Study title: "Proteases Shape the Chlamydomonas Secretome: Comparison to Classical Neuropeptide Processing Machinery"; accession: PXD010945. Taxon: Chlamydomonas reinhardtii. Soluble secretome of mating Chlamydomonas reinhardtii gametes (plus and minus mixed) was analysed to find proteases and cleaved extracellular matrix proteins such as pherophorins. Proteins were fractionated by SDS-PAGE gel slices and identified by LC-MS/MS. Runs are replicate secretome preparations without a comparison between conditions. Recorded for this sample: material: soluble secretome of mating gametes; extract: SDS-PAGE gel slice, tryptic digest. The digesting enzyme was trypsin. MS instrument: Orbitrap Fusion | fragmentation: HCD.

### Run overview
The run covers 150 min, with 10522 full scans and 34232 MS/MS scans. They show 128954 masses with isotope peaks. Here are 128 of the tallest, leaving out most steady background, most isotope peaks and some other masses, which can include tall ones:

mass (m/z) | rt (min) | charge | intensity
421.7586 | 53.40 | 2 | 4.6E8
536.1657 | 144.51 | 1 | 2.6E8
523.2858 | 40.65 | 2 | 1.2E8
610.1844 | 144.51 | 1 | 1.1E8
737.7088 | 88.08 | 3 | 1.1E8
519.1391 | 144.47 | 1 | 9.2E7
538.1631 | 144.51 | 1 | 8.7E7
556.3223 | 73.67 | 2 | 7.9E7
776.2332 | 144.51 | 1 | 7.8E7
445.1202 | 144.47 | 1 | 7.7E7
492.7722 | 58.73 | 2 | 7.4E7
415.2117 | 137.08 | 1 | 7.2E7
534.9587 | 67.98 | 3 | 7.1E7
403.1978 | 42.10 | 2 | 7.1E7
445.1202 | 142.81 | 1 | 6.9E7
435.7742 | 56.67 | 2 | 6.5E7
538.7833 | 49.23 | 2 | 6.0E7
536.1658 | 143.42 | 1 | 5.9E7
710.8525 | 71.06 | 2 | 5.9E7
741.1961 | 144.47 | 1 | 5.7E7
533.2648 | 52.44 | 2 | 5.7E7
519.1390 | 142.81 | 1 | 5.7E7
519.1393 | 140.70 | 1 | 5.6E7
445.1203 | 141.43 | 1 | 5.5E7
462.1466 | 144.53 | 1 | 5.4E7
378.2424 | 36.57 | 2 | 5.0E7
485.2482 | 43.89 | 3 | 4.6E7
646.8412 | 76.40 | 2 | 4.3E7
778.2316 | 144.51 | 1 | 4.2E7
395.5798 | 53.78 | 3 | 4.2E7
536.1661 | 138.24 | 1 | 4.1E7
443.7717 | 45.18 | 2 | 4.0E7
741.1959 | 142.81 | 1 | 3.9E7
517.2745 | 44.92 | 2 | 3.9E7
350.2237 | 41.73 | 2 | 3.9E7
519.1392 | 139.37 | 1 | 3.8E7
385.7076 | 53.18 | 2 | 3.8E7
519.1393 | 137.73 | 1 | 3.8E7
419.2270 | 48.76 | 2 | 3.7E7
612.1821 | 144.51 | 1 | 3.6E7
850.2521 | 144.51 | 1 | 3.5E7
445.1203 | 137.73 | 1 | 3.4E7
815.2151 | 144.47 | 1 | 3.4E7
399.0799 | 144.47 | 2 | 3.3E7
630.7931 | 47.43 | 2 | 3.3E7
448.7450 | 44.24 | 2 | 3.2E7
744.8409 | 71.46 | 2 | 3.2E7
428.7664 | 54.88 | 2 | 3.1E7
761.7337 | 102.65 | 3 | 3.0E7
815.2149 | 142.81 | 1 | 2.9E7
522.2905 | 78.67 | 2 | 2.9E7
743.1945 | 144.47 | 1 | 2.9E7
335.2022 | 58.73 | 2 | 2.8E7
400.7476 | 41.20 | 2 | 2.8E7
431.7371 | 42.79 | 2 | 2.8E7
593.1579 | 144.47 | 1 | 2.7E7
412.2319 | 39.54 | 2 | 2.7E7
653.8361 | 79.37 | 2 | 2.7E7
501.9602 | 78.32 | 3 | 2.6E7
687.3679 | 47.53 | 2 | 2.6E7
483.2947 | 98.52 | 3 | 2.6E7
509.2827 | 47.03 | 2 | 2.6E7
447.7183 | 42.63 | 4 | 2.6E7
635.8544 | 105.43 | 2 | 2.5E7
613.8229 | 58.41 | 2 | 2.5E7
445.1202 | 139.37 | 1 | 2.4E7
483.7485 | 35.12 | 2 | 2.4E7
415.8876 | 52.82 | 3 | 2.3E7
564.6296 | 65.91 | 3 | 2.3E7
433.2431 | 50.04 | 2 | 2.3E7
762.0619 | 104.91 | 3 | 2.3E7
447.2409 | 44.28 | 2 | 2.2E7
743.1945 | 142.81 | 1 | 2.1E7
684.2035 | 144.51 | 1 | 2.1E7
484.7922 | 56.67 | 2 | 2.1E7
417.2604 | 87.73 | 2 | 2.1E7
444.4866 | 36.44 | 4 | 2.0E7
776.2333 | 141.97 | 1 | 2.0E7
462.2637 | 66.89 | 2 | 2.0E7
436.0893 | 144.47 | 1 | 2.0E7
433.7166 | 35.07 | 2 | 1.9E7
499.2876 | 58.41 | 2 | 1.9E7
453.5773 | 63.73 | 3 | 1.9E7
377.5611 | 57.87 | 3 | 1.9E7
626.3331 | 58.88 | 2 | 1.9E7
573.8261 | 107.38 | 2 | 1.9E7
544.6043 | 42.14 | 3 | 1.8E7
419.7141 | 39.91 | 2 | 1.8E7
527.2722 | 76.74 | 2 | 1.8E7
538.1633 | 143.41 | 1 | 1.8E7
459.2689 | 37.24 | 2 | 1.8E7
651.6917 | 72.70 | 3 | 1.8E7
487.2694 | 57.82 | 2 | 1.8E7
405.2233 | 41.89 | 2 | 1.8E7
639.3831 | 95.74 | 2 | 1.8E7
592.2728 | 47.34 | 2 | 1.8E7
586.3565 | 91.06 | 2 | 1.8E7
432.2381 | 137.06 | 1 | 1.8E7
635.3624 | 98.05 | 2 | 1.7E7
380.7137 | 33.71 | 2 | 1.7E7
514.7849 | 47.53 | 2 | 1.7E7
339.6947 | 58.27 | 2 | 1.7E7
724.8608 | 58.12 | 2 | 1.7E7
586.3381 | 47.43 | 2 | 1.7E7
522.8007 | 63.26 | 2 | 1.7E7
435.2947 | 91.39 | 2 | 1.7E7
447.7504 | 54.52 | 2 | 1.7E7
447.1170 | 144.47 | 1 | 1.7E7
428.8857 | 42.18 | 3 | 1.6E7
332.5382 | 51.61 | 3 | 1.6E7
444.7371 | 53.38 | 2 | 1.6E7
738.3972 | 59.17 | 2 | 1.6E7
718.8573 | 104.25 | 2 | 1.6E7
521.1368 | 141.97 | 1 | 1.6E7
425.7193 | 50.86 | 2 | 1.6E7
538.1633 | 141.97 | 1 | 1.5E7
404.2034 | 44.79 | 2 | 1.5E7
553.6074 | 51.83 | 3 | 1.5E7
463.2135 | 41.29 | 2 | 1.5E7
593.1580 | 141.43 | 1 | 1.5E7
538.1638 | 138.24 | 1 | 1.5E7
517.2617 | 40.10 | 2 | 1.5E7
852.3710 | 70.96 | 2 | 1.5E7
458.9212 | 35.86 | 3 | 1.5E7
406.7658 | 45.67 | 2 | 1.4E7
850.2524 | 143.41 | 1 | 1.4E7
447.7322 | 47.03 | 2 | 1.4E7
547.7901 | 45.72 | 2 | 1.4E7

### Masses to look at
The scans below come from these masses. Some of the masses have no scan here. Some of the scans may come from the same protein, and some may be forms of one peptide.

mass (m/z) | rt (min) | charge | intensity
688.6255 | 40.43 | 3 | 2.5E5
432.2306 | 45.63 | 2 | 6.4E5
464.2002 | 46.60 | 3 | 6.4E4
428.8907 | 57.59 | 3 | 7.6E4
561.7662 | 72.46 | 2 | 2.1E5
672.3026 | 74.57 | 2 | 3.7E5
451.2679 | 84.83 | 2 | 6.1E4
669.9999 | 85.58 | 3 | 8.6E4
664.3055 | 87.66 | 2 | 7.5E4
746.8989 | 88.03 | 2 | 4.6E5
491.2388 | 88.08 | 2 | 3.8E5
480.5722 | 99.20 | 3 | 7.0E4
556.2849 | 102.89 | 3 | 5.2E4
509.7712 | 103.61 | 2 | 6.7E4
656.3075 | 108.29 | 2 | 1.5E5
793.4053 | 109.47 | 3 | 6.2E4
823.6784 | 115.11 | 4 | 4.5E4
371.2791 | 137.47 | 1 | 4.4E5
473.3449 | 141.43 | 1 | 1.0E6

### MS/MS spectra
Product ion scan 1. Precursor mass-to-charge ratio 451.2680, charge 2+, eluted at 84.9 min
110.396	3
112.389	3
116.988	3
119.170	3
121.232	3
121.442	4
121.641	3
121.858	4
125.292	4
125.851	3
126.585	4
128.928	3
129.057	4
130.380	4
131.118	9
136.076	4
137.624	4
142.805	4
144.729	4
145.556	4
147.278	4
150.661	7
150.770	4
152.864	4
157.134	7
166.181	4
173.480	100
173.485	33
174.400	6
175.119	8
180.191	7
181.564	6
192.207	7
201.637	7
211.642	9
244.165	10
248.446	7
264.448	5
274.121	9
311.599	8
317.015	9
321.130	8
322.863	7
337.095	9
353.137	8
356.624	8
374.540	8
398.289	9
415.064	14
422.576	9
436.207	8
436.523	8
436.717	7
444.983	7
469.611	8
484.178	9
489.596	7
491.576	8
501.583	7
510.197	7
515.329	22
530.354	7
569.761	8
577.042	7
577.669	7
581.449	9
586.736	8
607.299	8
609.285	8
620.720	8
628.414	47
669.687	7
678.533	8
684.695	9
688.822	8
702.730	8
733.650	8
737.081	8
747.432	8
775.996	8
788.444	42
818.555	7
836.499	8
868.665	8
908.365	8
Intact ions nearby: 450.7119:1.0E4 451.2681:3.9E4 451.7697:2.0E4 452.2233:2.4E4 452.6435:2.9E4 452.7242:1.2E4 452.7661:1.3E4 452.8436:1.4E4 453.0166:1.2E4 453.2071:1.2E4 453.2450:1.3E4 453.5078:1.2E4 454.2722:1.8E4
Peak identities: 175.119 is y1+ +R, 515.329 is y4+ +NIL, 628.414 is y5+ +L, 788.444 is y6+ +C(cam), 274.121 is b2+ +IC(cam)
Proposed peptide: IC(cam)LNILR
ID confidence: about even

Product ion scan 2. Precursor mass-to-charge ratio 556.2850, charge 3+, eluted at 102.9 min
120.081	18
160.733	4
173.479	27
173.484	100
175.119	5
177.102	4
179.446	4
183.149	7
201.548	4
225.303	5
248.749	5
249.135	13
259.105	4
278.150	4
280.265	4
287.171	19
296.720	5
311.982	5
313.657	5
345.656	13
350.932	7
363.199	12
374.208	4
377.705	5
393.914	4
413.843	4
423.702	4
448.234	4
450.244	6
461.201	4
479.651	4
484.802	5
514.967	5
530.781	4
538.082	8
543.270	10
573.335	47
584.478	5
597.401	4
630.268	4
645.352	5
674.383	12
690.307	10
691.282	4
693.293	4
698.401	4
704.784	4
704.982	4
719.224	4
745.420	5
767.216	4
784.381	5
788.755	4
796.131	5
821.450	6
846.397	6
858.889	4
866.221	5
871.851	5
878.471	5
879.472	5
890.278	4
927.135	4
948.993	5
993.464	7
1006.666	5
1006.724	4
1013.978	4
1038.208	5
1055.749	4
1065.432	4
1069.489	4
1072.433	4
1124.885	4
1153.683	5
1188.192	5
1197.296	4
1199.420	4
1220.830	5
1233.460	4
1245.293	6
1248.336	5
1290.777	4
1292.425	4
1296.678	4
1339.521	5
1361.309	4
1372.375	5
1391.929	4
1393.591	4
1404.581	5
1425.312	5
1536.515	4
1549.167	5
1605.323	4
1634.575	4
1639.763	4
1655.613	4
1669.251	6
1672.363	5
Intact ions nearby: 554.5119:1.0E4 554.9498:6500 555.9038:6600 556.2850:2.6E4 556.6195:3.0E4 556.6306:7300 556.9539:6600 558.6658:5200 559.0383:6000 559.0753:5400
Peak identities: none
Proposed peptide: unknown

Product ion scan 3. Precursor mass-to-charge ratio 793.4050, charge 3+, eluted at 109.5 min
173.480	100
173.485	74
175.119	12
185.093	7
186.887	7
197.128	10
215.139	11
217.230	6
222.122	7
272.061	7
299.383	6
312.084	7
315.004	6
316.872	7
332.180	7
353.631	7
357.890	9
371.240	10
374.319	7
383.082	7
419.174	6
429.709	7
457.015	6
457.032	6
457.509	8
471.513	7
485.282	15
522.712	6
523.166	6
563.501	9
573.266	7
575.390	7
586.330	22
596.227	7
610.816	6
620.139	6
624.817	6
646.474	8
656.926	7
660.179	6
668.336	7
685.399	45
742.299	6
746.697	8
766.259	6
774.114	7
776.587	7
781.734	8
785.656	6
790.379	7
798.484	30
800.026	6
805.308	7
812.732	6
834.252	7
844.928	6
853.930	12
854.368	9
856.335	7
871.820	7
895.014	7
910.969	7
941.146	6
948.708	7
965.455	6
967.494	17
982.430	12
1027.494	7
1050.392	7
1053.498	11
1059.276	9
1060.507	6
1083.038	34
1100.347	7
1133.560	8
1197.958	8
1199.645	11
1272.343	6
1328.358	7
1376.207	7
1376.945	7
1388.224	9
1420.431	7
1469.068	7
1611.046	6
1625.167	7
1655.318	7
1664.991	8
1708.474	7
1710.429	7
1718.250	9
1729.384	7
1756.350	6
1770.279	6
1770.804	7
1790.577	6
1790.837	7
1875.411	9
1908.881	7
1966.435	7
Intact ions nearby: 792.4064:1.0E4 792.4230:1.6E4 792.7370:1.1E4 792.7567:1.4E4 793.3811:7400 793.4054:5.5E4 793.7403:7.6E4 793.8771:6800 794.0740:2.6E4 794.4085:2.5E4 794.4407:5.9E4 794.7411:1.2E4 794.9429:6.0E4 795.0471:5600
Peak identities: none
Proposed peptide: no reliable match

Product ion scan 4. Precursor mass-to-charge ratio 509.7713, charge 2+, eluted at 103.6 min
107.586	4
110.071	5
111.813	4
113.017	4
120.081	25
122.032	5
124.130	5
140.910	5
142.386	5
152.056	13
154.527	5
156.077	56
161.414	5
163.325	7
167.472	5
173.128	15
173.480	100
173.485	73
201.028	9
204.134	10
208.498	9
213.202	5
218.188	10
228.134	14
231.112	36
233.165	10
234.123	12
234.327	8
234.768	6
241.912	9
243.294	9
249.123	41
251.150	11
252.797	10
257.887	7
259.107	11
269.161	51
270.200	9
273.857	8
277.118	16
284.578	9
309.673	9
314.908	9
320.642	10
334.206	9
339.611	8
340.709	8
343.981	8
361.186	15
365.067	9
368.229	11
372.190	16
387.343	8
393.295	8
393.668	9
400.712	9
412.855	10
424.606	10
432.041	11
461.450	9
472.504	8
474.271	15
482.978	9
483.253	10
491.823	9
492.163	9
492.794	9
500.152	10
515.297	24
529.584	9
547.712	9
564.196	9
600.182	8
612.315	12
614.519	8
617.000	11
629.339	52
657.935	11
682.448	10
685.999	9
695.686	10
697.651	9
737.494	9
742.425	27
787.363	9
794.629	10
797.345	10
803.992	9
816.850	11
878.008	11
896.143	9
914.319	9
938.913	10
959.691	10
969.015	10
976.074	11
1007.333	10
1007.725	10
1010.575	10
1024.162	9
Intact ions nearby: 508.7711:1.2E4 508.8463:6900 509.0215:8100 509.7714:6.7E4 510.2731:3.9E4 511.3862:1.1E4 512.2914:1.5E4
Peak identities: 156.077 is y1+ +H, 269.161 is y2+ +L, 368.229 is y3+ +V, 515.297 is y4+ +F, 629.339 is y5+ +N, 742.425 is y6+ +I, 277.118 is b2+ +EF, 251.150 is y2-H2O+, 612.315 is y5-NH3+, 259.107 is b2-H2O+, 372.190 is b3-H2O+, 249.123 is a2+, 361.186 is int(NFV), 474.271 is int(INFV), 110.071 is imm H, 120.081 is imm F
Proposed peptide: EFINFVLH
ID confidence: almost certain

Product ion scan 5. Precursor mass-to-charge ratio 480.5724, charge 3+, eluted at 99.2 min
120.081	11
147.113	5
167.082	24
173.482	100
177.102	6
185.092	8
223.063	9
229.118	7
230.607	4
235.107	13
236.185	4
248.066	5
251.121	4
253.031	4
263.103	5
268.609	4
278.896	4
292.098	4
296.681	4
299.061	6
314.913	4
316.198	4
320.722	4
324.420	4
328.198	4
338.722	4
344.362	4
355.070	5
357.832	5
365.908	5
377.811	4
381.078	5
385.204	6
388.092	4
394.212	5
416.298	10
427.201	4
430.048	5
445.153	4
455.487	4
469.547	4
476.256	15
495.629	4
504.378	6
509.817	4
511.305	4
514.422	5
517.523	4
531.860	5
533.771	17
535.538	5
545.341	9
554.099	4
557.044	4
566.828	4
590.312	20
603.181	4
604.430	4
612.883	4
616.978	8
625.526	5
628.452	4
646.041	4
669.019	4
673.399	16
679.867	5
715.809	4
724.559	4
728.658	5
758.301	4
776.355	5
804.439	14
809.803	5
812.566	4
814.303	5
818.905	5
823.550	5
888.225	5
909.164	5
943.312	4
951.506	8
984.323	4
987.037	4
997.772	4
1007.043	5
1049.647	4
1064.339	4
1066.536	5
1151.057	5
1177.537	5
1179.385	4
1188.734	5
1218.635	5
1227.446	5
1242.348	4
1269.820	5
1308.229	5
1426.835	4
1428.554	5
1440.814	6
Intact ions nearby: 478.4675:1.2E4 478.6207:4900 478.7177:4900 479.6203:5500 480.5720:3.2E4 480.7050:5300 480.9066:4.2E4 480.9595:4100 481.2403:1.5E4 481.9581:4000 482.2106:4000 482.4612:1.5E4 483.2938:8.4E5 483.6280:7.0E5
Peak identities: 147.113 is y1+ +K, 416.298 is y3+ +LR, 545.341 is y4+ +E, 673.399 is y5+ +Q, 804.439 is y6+ +M, 951.506 is y7+ +F, 476.256 is y7++, 1066.536 is y8+ +D, 533.771 is y8++, 590.312 is y9++ +L, 328.198 is y5-H2O++, 394.212 is y6-NH3++, 120.081 is imm F
Proposed peptide: EMLDFMQELRK
ID confidence: almost certain

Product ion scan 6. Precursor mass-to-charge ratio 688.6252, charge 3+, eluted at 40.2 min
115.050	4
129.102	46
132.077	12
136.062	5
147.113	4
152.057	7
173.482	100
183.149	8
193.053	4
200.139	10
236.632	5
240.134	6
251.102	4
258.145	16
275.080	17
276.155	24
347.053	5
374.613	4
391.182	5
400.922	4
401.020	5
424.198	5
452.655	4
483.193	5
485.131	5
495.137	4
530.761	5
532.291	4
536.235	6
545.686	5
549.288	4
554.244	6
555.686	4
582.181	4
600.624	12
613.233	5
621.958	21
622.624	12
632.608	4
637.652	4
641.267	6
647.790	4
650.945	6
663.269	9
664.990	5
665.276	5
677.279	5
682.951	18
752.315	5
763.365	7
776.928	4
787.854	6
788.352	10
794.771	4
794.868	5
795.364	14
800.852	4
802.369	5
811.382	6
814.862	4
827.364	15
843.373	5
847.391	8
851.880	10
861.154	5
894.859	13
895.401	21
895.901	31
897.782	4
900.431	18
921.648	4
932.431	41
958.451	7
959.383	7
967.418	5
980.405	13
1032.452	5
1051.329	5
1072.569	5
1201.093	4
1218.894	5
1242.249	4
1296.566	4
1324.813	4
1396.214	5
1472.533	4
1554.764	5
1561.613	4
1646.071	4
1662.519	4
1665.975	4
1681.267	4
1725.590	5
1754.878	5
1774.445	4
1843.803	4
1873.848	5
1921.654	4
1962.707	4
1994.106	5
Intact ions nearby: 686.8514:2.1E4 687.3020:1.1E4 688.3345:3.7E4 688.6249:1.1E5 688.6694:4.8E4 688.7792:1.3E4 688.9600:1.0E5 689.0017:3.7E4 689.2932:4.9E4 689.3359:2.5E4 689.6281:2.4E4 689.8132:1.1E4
Peak identities: 147.113 is y1+ +K, 276.155 is y2+ +E, 391.182 is y3+ +D, 554.244 is y4+ +Y, 811.382 is y6+ +EK, 958.451 is y7+ +F, 787.854 is y12++, 851.880 is y13++ +Q, 895.401 is y14++ +S, 275.080 is b2+ +NC(cam), 894.859 is b14++, 959.383 is b15++ +E, 129.102 is y1-H2O+, 258.145 is y2-H2O+, 536.235 is y4-H2O+, 843.373 is y13-NH3++, 682.951 is prec-NH3+++, 788.352 is y12++ isotope, 895.901 is y14++ isotope
Proposed peptide: NC(cam)SQSERDEFEKYDEK
ID confidence: almost certain

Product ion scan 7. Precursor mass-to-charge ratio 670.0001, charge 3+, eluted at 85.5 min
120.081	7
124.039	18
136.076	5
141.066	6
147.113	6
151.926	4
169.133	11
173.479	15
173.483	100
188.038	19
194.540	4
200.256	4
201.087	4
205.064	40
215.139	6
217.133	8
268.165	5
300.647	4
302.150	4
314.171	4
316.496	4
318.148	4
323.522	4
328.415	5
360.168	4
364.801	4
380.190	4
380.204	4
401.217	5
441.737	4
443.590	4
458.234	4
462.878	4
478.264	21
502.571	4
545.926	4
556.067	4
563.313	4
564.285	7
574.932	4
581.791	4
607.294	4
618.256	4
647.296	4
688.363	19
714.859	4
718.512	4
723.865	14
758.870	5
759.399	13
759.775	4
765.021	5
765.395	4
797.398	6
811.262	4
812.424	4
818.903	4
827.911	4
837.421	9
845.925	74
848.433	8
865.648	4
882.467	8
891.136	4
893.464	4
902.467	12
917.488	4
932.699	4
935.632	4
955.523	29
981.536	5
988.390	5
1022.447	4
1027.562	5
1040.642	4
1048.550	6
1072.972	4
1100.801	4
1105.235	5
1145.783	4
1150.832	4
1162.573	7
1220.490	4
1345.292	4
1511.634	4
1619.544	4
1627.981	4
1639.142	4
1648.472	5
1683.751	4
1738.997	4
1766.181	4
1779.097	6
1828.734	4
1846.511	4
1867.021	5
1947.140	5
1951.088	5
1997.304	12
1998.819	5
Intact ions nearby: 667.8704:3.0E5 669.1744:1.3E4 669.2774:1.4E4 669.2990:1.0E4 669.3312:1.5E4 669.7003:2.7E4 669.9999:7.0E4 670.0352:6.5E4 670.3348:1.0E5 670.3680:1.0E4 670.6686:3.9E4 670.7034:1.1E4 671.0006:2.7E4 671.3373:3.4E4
Peak identities: 147.113 is y1+ +K, 607.294 is y5+, 1162.573 is y10+, 581.791 is y10++, 723.865 is y13++ +GVQ, 797.398 is y14++ +F, 845.925 is y15++ +P, 564.285 is y15+++, 902.467 is y16++ +I, 205.064 is b2+ +GM(ox), 318.148 is b3+ +I, 714.859 is y13-H2O++, 893.464 is y16-H2O++, 141.066 is b2-CH4SO+, 302.150 is int(PFG), 401.217 is int(PFGV), 120.081 is imm F
Proposed peptide: GM(ox)IPFGVQHGTFLTTEEK
ID confidence: highly likely
Another precursor seems to contribute: AELQLAGGAAVAPVAGGVEAAGK (3+, m/z 669.70): 201.087 is b2+, 314.171 is b3+, 688.363 is y8+, 759.399 is y9+, 882.467 is b10+, 955.523 is y11+, 981.536 is b11+

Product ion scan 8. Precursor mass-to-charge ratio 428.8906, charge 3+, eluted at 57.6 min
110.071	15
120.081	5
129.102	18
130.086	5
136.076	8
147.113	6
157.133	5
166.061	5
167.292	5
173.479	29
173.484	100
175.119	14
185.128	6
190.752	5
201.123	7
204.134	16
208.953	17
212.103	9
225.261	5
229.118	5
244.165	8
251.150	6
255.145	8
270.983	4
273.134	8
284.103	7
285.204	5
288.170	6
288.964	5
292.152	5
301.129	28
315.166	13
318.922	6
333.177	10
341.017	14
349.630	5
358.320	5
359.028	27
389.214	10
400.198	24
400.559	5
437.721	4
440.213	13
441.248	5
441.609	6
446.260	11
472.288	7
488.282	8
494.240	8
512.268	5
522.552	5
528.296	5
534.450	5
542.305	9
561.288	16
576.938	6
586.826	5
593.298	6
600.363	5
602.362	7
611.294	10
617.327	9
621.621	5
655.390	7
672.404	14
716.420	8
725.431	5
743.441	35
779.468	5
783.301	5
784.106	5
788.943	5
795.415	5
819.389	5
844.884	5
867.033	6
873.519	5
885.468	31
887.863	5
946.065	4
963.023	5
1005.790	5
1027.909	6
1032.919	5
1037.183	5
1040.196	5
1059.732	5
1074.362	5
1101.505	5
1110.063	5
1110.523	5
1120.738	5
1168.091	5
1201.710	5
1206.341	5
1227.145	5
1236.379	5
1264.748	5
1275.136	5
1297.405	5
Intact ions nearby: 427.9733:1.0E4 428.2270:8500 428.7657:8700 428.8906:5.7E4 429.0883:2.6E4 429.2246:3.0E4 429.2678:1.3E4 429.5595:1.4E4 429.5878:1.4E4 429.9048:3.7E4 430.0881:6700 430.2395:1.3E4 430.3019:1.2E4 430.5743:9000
Peak identities: 147.113 is y1+ +K, 204.134 is y2+ +G, 333.177 is y3+ +E, 446.260 is y4+ +L, 561.288 is y5+ +D, 885.468 is y8+ +PNI, 593.298 is y10++ +YH, 400.198 is b3+ +VYH, 611.294 is b5+ +PN, 129.102 is y1-H2O+, 130.086 is y1-NH3+, 315.166 is y3-H2O+, 110.071 is imm H, 136.076 is imm Y
Proposed peptide: VYHPNIDLEGK
ID confidence: almost certain

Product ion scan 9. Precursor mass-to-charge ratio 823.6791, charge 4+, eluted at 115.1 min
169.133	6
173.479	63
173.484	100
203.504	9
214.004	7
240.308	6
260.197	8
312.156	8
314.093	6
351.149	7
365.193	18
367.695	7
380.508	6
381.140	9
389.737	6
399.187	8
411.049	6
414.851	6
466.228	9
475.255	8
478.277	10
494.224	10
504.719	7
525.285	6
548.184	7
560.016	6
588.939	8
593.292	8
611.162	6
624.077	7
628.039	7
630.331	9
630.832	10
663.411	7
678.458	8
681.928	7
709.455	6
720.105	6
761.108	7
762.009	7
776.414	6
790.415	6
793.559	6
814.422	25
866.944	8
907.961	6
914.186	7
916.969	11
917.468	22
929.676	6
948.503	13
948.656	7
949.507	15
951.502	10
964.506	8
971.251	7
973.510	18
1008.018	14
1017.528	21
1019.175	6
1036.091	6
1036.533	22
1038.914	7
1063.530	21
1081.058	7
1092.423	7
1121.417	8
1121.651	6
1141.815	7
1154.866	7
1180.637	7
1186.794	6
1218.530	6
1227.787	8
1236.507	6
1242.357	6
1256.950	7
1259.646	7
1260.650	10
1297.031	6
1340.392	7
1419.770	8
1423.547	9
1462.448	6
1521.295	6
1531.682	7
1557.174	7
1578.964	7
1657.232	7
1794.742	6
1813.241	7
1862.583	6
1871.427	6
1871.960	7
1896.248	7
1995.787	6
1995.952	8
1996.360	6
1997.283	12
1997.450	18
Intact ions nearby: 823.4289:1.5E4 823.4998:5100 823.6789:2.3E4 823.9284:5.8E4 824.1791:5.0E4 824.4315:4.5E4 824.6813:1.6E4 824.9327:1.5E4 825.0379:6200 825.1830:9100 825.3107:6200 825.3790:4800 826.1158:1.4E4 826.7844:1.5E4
Peak identities: 260.197 is y2+ +LK, 948.503 is y8+, 1063.530 is y9+ +D, 1259.646 is y11+ +PV, 630.331 is y11++, 1008.018 is y18++, 365.193 is b3+ +INH, 478.277 is b4+ +L, 916.969 is b16++, 973.510 is b17++ +L, 814.422 is b22+++, 1260.650 is b11-NH3+, 630.832 is b11-NH3++, 907.961 is b16-H2O++, 964.506 is b17-H2O++, 312.156 is int(PVD), 399.187 is int(SPVD), 917.468 is b16++ isotope, 949.507 is y8+ isotope
Proposed peptide: INHLIDAGTWRPLDETLSPVDPLEFSDLK
ID confidence: highly likely

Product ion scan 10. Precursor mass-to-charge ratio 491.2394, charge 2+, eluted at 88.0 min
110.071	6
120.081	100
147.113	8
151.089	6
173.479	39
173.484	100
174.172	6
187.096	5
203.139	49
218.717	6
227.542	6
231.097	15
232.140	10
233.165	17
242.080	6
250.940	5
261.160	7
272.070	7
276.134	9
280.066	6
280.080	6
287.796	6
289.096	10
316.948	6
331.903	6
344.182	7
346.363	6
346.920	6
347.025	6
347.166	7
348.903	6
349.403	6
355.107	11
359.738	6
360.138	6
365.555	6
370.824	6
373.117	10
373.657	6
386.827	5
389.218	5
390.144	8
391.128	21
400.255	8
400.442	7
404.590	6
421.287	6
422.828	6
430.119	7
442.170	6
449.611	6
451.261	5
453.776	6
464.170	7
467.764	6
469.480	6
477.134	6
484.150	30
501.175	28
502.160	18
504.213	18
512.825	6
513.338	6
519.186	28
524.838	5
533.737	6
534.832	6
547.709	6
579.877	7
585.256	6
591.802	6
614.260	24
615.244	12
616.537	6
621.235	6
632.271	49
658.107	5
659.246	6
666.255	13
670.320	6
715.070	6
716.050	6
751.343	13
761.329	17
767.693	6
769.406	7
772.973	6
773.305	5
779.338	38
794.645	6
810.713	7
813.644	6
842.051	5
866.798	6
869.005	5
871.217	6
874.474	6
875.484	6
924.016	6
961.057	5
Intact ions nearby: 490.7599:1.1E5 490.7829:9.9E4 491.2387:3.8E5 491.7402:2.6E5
Peak identities: 203.139 is y2+ +LA, 289.096 is b2+ +QC(cam), 390.144 is b3+ +T, 519.186 is b4+ +E, 632.271 is b5+ +I, 779.338 is b6+ +F, 272.070 is b2-NH3+, 373.117 is b3-NH3+, 501.175 is b4-H2O+, 502.160 is b4-NH3+, 614.260 is b5-H2O+, 615.244 is b5-NH3+, 761.329 is b6-H2O+, 751.343 is a6+, 344.182 is int(TEI), 391.128 is int(C(cam)TE), 504.213 is int(C(cam)TEI), 120.081 is imm F
Proposed peptide: QC(cam)TEIFLA
ID confidence: almost certain

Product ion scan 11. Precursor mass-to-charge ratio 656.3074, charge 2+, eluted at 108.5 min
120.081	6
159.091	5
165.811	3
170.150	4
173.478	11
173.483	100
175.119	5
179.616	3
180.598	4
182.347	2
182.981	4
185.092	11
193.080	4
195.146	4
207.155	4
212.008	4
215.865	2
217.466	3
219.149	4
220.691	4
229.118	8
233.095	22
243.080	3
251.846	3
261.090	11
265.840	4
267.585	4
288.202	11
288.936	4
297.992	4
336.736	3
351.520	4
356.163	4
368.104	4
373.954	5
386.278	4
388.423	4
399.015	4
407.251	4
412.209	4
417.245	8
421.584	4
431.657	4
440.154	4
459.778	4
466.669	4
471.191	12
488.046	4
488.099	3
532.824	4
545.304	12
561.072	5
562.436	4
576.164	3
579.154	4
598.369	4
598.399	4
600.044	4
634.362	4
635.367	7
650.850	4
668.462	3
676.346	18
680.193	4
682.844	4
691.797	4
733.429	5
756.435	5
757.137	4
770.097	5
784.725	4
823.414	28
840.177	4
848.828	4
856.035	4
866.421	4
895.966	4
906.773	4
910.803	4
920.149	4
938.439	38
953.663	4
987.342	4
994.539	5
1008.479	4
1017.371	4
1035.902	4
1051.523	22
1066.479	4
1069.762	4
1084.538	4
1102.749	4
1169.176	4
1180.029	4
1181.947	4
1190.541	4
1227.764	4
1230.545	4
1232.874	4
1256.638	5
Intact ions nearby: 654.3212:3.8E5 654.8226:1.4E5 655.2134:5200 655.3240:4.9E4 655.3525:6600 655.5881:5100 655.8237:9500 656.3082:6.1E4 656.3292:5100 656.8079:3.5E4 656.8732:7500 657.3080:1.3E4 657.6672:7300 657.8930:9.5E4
Relative to scan 5, the neutral mass is about 128.10 Da lighter. Shifted by that mass: scan 5's y3+ to 288.202 (y2+ here), y4+ to 417.245 (y3+ here), y5+ to 545.304 (y4+ here), y6+ to 676.346 (y5+ here), y7+ to 823.414 (y6+ here).
Peak identities: 175.119 is y1+ +R, 288.202 is y2+ +L, 417.245 is y3+ +E, 545.304 is y4+ +Q, 676.346 is y5+ +M, 823.414 is y6+ +F, 412.209 is y6++, 938.439 is y7+ +D, 1051.523 is y8+ +L, 261.090 is b2+ +EM, 243.080 is b2-H2O+, 356.163 is b3-H2O+, 471.191 is b4-H2O+, 233.095 is a2+, 120.081 is imm F
Proposed peptide: EMLDFMQELR
ID confidence: almost certain

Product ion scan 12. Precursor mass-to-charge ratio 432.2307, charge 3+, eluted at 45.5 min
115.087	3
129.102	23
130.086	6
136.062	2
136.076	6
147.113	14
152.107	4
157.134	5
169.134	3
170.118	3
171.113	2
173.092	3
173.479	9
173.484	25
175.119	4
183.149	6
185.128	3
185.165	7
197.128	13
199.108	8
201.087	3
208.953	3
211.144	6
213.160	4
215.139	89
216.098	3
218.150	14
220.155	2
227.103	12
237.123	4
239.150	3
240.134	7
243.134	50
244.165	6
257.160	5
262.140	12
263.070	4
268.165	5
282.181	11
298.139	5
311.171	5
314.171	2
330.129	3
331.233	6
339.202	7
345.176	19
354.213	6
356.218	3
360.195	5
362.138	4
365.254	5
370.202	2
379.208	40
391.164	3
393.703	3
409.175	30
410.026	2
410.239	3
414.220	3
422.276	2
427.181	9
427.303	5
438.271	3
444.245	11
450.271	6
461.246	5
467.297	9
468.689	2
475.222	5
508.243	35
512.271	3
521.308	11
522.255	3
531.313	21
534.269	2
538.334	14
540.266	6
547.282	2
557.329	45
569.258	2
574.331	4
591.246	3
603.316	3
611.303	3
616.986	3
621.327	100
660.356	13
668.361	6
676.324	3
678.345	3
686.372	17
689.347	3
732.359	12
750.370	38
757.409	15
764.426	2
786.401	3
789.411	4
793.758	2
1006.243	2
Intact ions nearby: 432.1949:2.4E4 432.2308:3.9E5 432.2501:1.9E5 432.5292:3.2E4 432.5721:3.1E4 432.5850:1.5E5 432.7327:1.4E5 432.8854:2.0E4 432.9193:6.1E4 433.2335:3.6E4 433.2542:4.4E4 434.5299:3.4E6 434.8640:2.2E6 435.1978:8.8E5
Peak identities: none
Proposed peptide: unassigned
Some peaks fit a peptide that may have been co-isolated: KQPLAPEAEIAK (3+, m/z 432.25): 147.113 is y1+, 218.150 is y2+, 257.160 is b2+, 331.233 is y3+, 354.213 is b3+, 467.297 is b4+, 531.313 is y5+, 538.334 is b5+, 660.356 is y6+, 757.409 is y7+, 764.426 is b7+

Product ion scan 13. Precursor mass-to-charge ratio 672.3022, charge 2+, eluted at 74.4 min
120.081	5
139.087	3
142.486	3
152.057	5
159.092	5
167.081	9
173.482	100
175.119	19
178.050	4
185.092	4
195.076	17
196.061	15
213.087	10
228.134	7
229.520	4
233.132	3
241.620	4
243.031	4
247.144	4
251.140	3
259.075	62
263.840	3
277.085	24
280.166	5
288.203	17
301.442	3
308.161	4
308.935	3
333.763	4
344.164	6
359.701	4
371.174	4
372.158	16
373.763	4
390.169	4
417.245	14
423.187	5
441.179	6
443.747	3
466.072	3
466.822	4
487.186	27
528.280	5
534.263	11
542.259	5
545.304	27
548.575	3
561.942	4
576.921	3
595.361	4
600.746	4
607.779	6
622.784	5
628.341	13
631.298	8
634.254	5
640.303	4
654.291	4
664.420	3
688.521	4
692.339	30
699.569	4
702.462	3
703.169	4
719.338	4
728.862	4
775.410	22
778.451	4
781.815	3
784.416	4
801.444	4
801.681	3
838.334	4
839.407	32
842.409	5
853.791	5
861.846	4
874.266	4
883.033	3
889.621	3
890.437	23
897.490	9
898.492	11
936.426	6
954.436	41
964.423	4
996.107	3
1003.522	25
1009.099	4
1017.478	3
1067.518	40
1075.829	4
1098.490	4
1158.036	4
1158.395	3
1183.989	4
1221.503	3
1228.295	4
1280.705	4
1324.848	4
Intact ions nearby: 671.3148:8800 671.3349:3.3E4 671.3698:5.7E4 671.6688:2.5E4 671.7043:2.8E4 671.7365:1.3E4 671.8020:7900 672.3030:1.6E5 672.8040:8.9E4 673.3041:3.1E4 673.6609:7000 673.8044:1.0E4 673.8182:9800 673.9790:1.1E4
Compared with scan 11, the neutral mass is about 31.99 Da heavier. Shared peaks include scan 11's y1+, y2+, y3+ and y4+.
Peak identities: 175.119 is y1+ +R, 288.203 is y2+ +L, 417.245 is y3+ +E, 545.304 is y4+ +Q, 692.339 is y5+ +M(ox), 839.407 is y6+ +F, 954.436 is y7+ +D, 1067.518 is y8+ +L, 534.263 is y8++, 607.779 is y9++ +M(ox), 277.085 is b2+ +EM(ox), 390.169 is b3+ +L, 528.280 is y4-NH3+, 628.341 is y5-CH4SO+, 775.410 is y6-CH4SO+, 890.437 is y7-CH4SO+, 936.426 is y7-H2O+, 1003.522 is y8-CH4SO+, 213.087 is b2-CH4SO+, 259.075 is b2-H2O+, 372.158 is b3-H2O+, 487.186 is b4-H2O+, 634.254 is b5-H2O+, 640.303 is prec-CH4SO++, 120.081 is imm F
Proposed peptide: EM(ox)LDFM(ox)QELR
ID confidence: almost certain

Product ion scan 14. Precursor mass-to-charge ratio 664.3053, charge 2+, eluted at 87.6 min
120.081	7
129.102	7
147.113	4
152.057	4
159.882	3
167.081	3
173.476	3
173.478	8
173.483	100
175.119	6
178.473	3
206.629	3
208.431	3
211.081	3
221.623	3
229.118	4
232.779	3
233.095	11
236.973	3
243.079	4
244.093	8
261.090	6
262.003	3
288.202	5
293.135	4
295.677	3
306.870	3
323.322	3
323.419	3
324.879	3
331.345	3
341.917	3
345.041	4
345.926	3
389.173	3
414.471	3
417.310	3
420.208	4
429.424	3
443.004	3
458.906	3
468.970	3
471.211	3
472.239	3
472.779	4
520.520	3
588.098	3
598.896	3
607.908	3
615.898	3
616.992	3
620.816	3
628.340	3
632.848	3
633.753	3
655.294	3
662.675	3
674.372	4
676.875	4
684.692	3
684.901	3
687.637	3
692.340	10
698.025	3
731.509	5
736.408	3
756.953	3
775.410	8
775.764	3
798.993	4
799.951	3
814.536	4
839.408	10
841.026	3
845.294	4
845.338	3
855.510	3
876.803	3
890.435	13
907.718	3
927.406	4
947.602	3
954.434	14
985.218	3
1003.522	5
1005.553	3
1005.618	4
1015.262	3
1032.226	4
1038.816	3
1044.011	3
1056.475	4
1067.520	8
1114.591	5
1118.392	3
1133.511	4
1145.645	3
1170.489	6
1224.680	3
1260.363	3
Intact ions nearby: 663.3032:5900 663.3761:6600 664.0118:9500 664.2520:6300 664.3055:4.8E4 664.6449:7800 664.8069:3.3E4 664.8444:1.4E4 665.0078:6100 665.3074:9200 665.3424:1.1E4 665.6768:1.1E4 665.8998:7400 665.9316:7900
Compared with scan 13, the neutral mass is about 15.99 Da lighter. Recurring here: scan 13's y1+, y2+, y5+, y6+, y7+ and y8+. Moved by the same mass: that scan's b2+ to 261.090.
Peak identities: 175.119 is y1+ +R, 288.202 is y2+ +L, 692.340 is y5+ +M(ox)QE, 839.408 is y6+ +F, 420.208 is y6++, 954.434 is y7+ +D, 1067.520 is y8+ +L, 261.090 is b2+ +EM, 628.340 is y5-CH4SO+, 775.410 is y6-CH4SO+, 890.435 is y7-CH4SO+, 1003.522 is y8-CH4SO+, 243.079 is b2-H2O+, 233.095 is a2+, 655.294 is prec-H2O++, 120.081 is imm F
Proposed peptide: EMLDFM(ox)QELR
ID confidence: almost certain

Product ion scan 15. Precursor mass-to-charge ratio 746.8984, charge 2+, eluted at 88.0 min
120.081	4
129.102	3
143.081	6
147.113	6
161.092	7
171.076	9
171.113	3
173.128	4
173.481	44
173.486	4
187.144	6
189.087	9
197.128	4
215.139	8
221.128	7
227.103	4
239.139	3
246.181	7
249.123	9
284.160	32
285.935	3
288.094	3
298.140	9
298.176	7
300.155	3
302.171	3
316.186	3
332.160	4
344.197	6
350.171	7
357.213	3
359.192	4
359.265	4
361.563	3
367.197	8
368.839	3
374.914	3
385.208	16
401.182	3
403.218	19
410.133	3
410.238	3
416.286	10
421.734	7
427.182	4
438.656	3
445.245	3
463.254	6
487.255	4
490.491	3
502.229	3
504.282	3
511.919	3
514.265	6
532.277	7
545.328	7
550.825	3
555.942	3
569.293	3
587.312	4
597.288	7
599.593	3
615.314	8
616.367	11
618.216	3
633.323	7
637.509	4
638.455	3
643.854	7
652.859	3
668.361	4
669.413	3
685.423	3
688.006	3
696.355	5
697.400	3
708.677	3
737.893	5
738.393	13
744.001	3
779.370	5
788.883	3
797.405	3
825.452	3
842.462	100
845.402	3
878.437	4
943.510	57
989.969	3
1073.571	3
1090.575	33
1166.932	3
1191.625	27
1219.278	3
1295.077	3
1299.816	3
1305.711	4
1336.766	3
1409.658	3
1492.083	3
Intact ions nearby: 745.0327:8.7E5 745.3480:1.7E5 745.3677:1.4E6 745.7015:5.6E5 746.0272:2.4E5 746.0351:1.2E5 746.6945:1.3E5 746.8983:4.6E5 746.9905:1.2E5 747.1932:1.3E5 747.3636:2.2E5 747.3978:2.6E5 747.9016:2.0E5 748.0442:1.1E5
Peak identities: 147.113 is y1+ +K, 246.181 is y2+ +V, 359.265 is y3+ +L, 416.286 is y4+ +G, 545.328 is y5+ +E, 616.367 is y6+ +A, 842.462 is y8+ +PE, 421.734 is y8++, 943.510 is y9+ +T, 1090.575 is y10+ +F, 1191.625 is y11+ +T, 652.859 is y12++ +L, 189.087 is b2+ +ST, 302.171 is b3+ +L, 403.218 is b4+ +T, 129.102 is y1-H2O+, 463.254 is y9-H2O++, 587.312 is y11-H2O++, 643.854 is y12-H2O++, 171.076 is b2-H2O+, 284.160 is b3-H2O+, 385.208 is b4-H2O+, 532.277 is b5-H2O+, 633.323 is b6-H2O+, 161.092 is a2+, 737.893 is prec-H2O++, 171.113 is int(GL), 187.144 is int(TL-CO), 197.128 is int(TL-H2O), 215.139 is int(TL), 221.128 is int(TF-CO), 227.103 is int(PE), 249.123 is int(TF), 298.140 is int(PEA), 298.176 is int(TLT-H2O), 300.155 is int(EGL), 316.186 is int(TLT), 332.160 is int(TFT-H2O), 350.171 is int(TFT), 427.182 is int(PEAE), 597.288 is int(PEAEGL), 120.081 is imm F
Proposed peptide: STLTFTPEAEGLVK
ID confidence: almost certain

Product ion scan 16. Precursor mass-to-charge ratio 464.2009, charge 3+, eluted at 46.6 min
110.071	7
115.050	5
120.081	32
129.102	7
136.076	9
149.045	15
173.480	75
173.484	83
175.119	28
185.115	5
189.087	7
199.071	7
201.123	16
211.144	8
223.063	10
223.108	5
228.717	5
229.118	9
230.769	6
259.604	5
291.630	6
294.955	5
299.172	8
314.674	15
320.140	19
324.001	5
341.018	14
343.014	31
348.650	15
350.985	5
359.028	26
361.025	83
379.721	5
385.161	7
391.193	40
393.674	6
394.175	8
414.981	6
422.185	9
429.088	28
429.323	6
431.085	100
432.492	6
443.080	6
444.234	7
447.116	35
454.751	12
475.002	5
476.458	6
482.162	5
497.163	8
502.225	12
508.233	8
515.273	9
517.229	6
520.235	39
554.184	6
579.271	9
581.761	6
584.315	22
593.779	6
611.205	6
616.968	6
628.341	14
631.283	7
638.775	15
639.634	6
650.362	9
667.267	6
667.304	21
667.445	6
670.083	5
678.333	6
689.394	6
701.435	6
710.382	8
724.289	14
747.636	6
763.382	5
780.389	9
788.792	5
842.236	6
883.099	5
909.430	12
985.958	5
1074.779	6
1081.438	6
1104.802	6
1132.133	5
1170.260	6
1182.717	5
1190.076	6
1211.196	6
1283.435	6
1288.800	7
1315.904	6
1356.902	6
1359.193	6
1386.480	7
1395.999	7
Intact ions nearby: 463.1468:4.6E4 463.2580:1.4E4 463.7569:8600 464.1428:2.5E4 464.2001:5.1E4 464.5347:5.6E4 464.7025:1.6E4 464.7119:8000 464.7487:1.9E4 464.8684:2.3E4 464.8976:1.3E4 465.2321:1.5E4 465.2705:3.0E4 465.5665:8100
Peak identities: 175.119 is y1+ +R, 391.193 is y3+ +SE, 520.235 is y4+ +E, 667.304 is y5+ +F, 780.389 is y6+ +I, 909.430 is y7+ +E, 638.775 is y10++ +N(deam)DH, 115.050 is b2+ +GG, 482.162 is b5+ +N(deam)DH, 611.205 is b6+ +E, 724.289 is b7+ +I, 502.225 is y4-H2O+, 110.071 is imm H, 120.081 is imm F
Proposed peptide: GGN(deam)DHEIFESER
ID confidence: highly likely

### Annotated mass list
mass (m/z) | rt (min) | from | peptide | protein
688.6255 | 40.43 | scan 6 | NC(cam)SQSERDEFEKYDEK | Phosphomannomutase (A0A2K3CYC9)
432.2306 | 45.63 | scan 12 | no label | -
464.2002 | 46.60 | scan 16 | GGN(deam)DHEIFESER | Phosphomannomutase (A0A2K3CYC9)
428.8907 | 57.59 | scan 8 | VYHPNIDLEGK | UBC core domain-containing protein (A0A2K3DH96)
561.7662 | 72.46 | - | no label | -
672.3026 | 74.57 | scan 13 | EM(ox)LDFM(ox)QELR | Phosphomannomutase (A0A2K3CYC9)
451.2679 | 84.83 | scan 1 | IC(cam)LNILR (uncertain) | UBC core domain-containing protein (A0A2K3DH96), if the peptide is right
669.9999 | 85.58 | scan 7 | GM(ox)IPFGVQHGTFLTTEEK | CoA carboxyltransferase N-terminal domain-containing protein (A0A2K3D1L8)
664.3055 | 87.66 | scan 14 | EMLDFM(ox)QELR | Phosphomannomutase (A0A2K3CYC9)
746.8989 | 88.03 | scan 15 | STLTFTPEAEGLVK | atpA
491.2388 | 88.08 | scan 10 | QC(cam)TEIFLA | Phosphomannomutase (A0A2K3CYC9)
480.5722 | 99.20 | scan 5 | EMLDFMQELRK | Phosphomannomutase (A0A2K3CYC9)
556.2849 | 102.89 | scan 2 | no label | -
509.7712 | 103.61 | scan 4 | EFINFVLH | Phosphomannomutase (A0A2K3CYC9)
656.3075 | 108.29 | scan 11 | EMLDFMQELR | Phosphomannomutase (A0A2K3CYC9)
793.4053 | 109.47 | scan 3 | no label | -
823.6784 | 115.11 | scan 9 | INHLIDAGTWRPLDETLSPVDPLEFSDLK | CoA carboxyltransferase N-terminal domain-containing protein (A0A2K3D1L8)
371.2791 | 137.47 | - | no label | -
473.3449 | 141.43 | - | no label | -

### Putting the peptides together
- Scans 4, 5, 6, 10, 11, 13, 14 and 16: 6 peptides of Phosphomannomutase (CHLRE_14g626900v5, A0A2K3CYC9). These scans cover residues 26-36, 97-104, 134-149, 211-222 and 237-244 of its 244 residues.
- Scans 7 and 9: 2 peptides of CoA carboxyltransferase N-terminal domain-containing protein (CHLRE_12g484000v5, A0A2K3D1L8). These scans cover residues 106-134 and 332-349 of its 455 residues.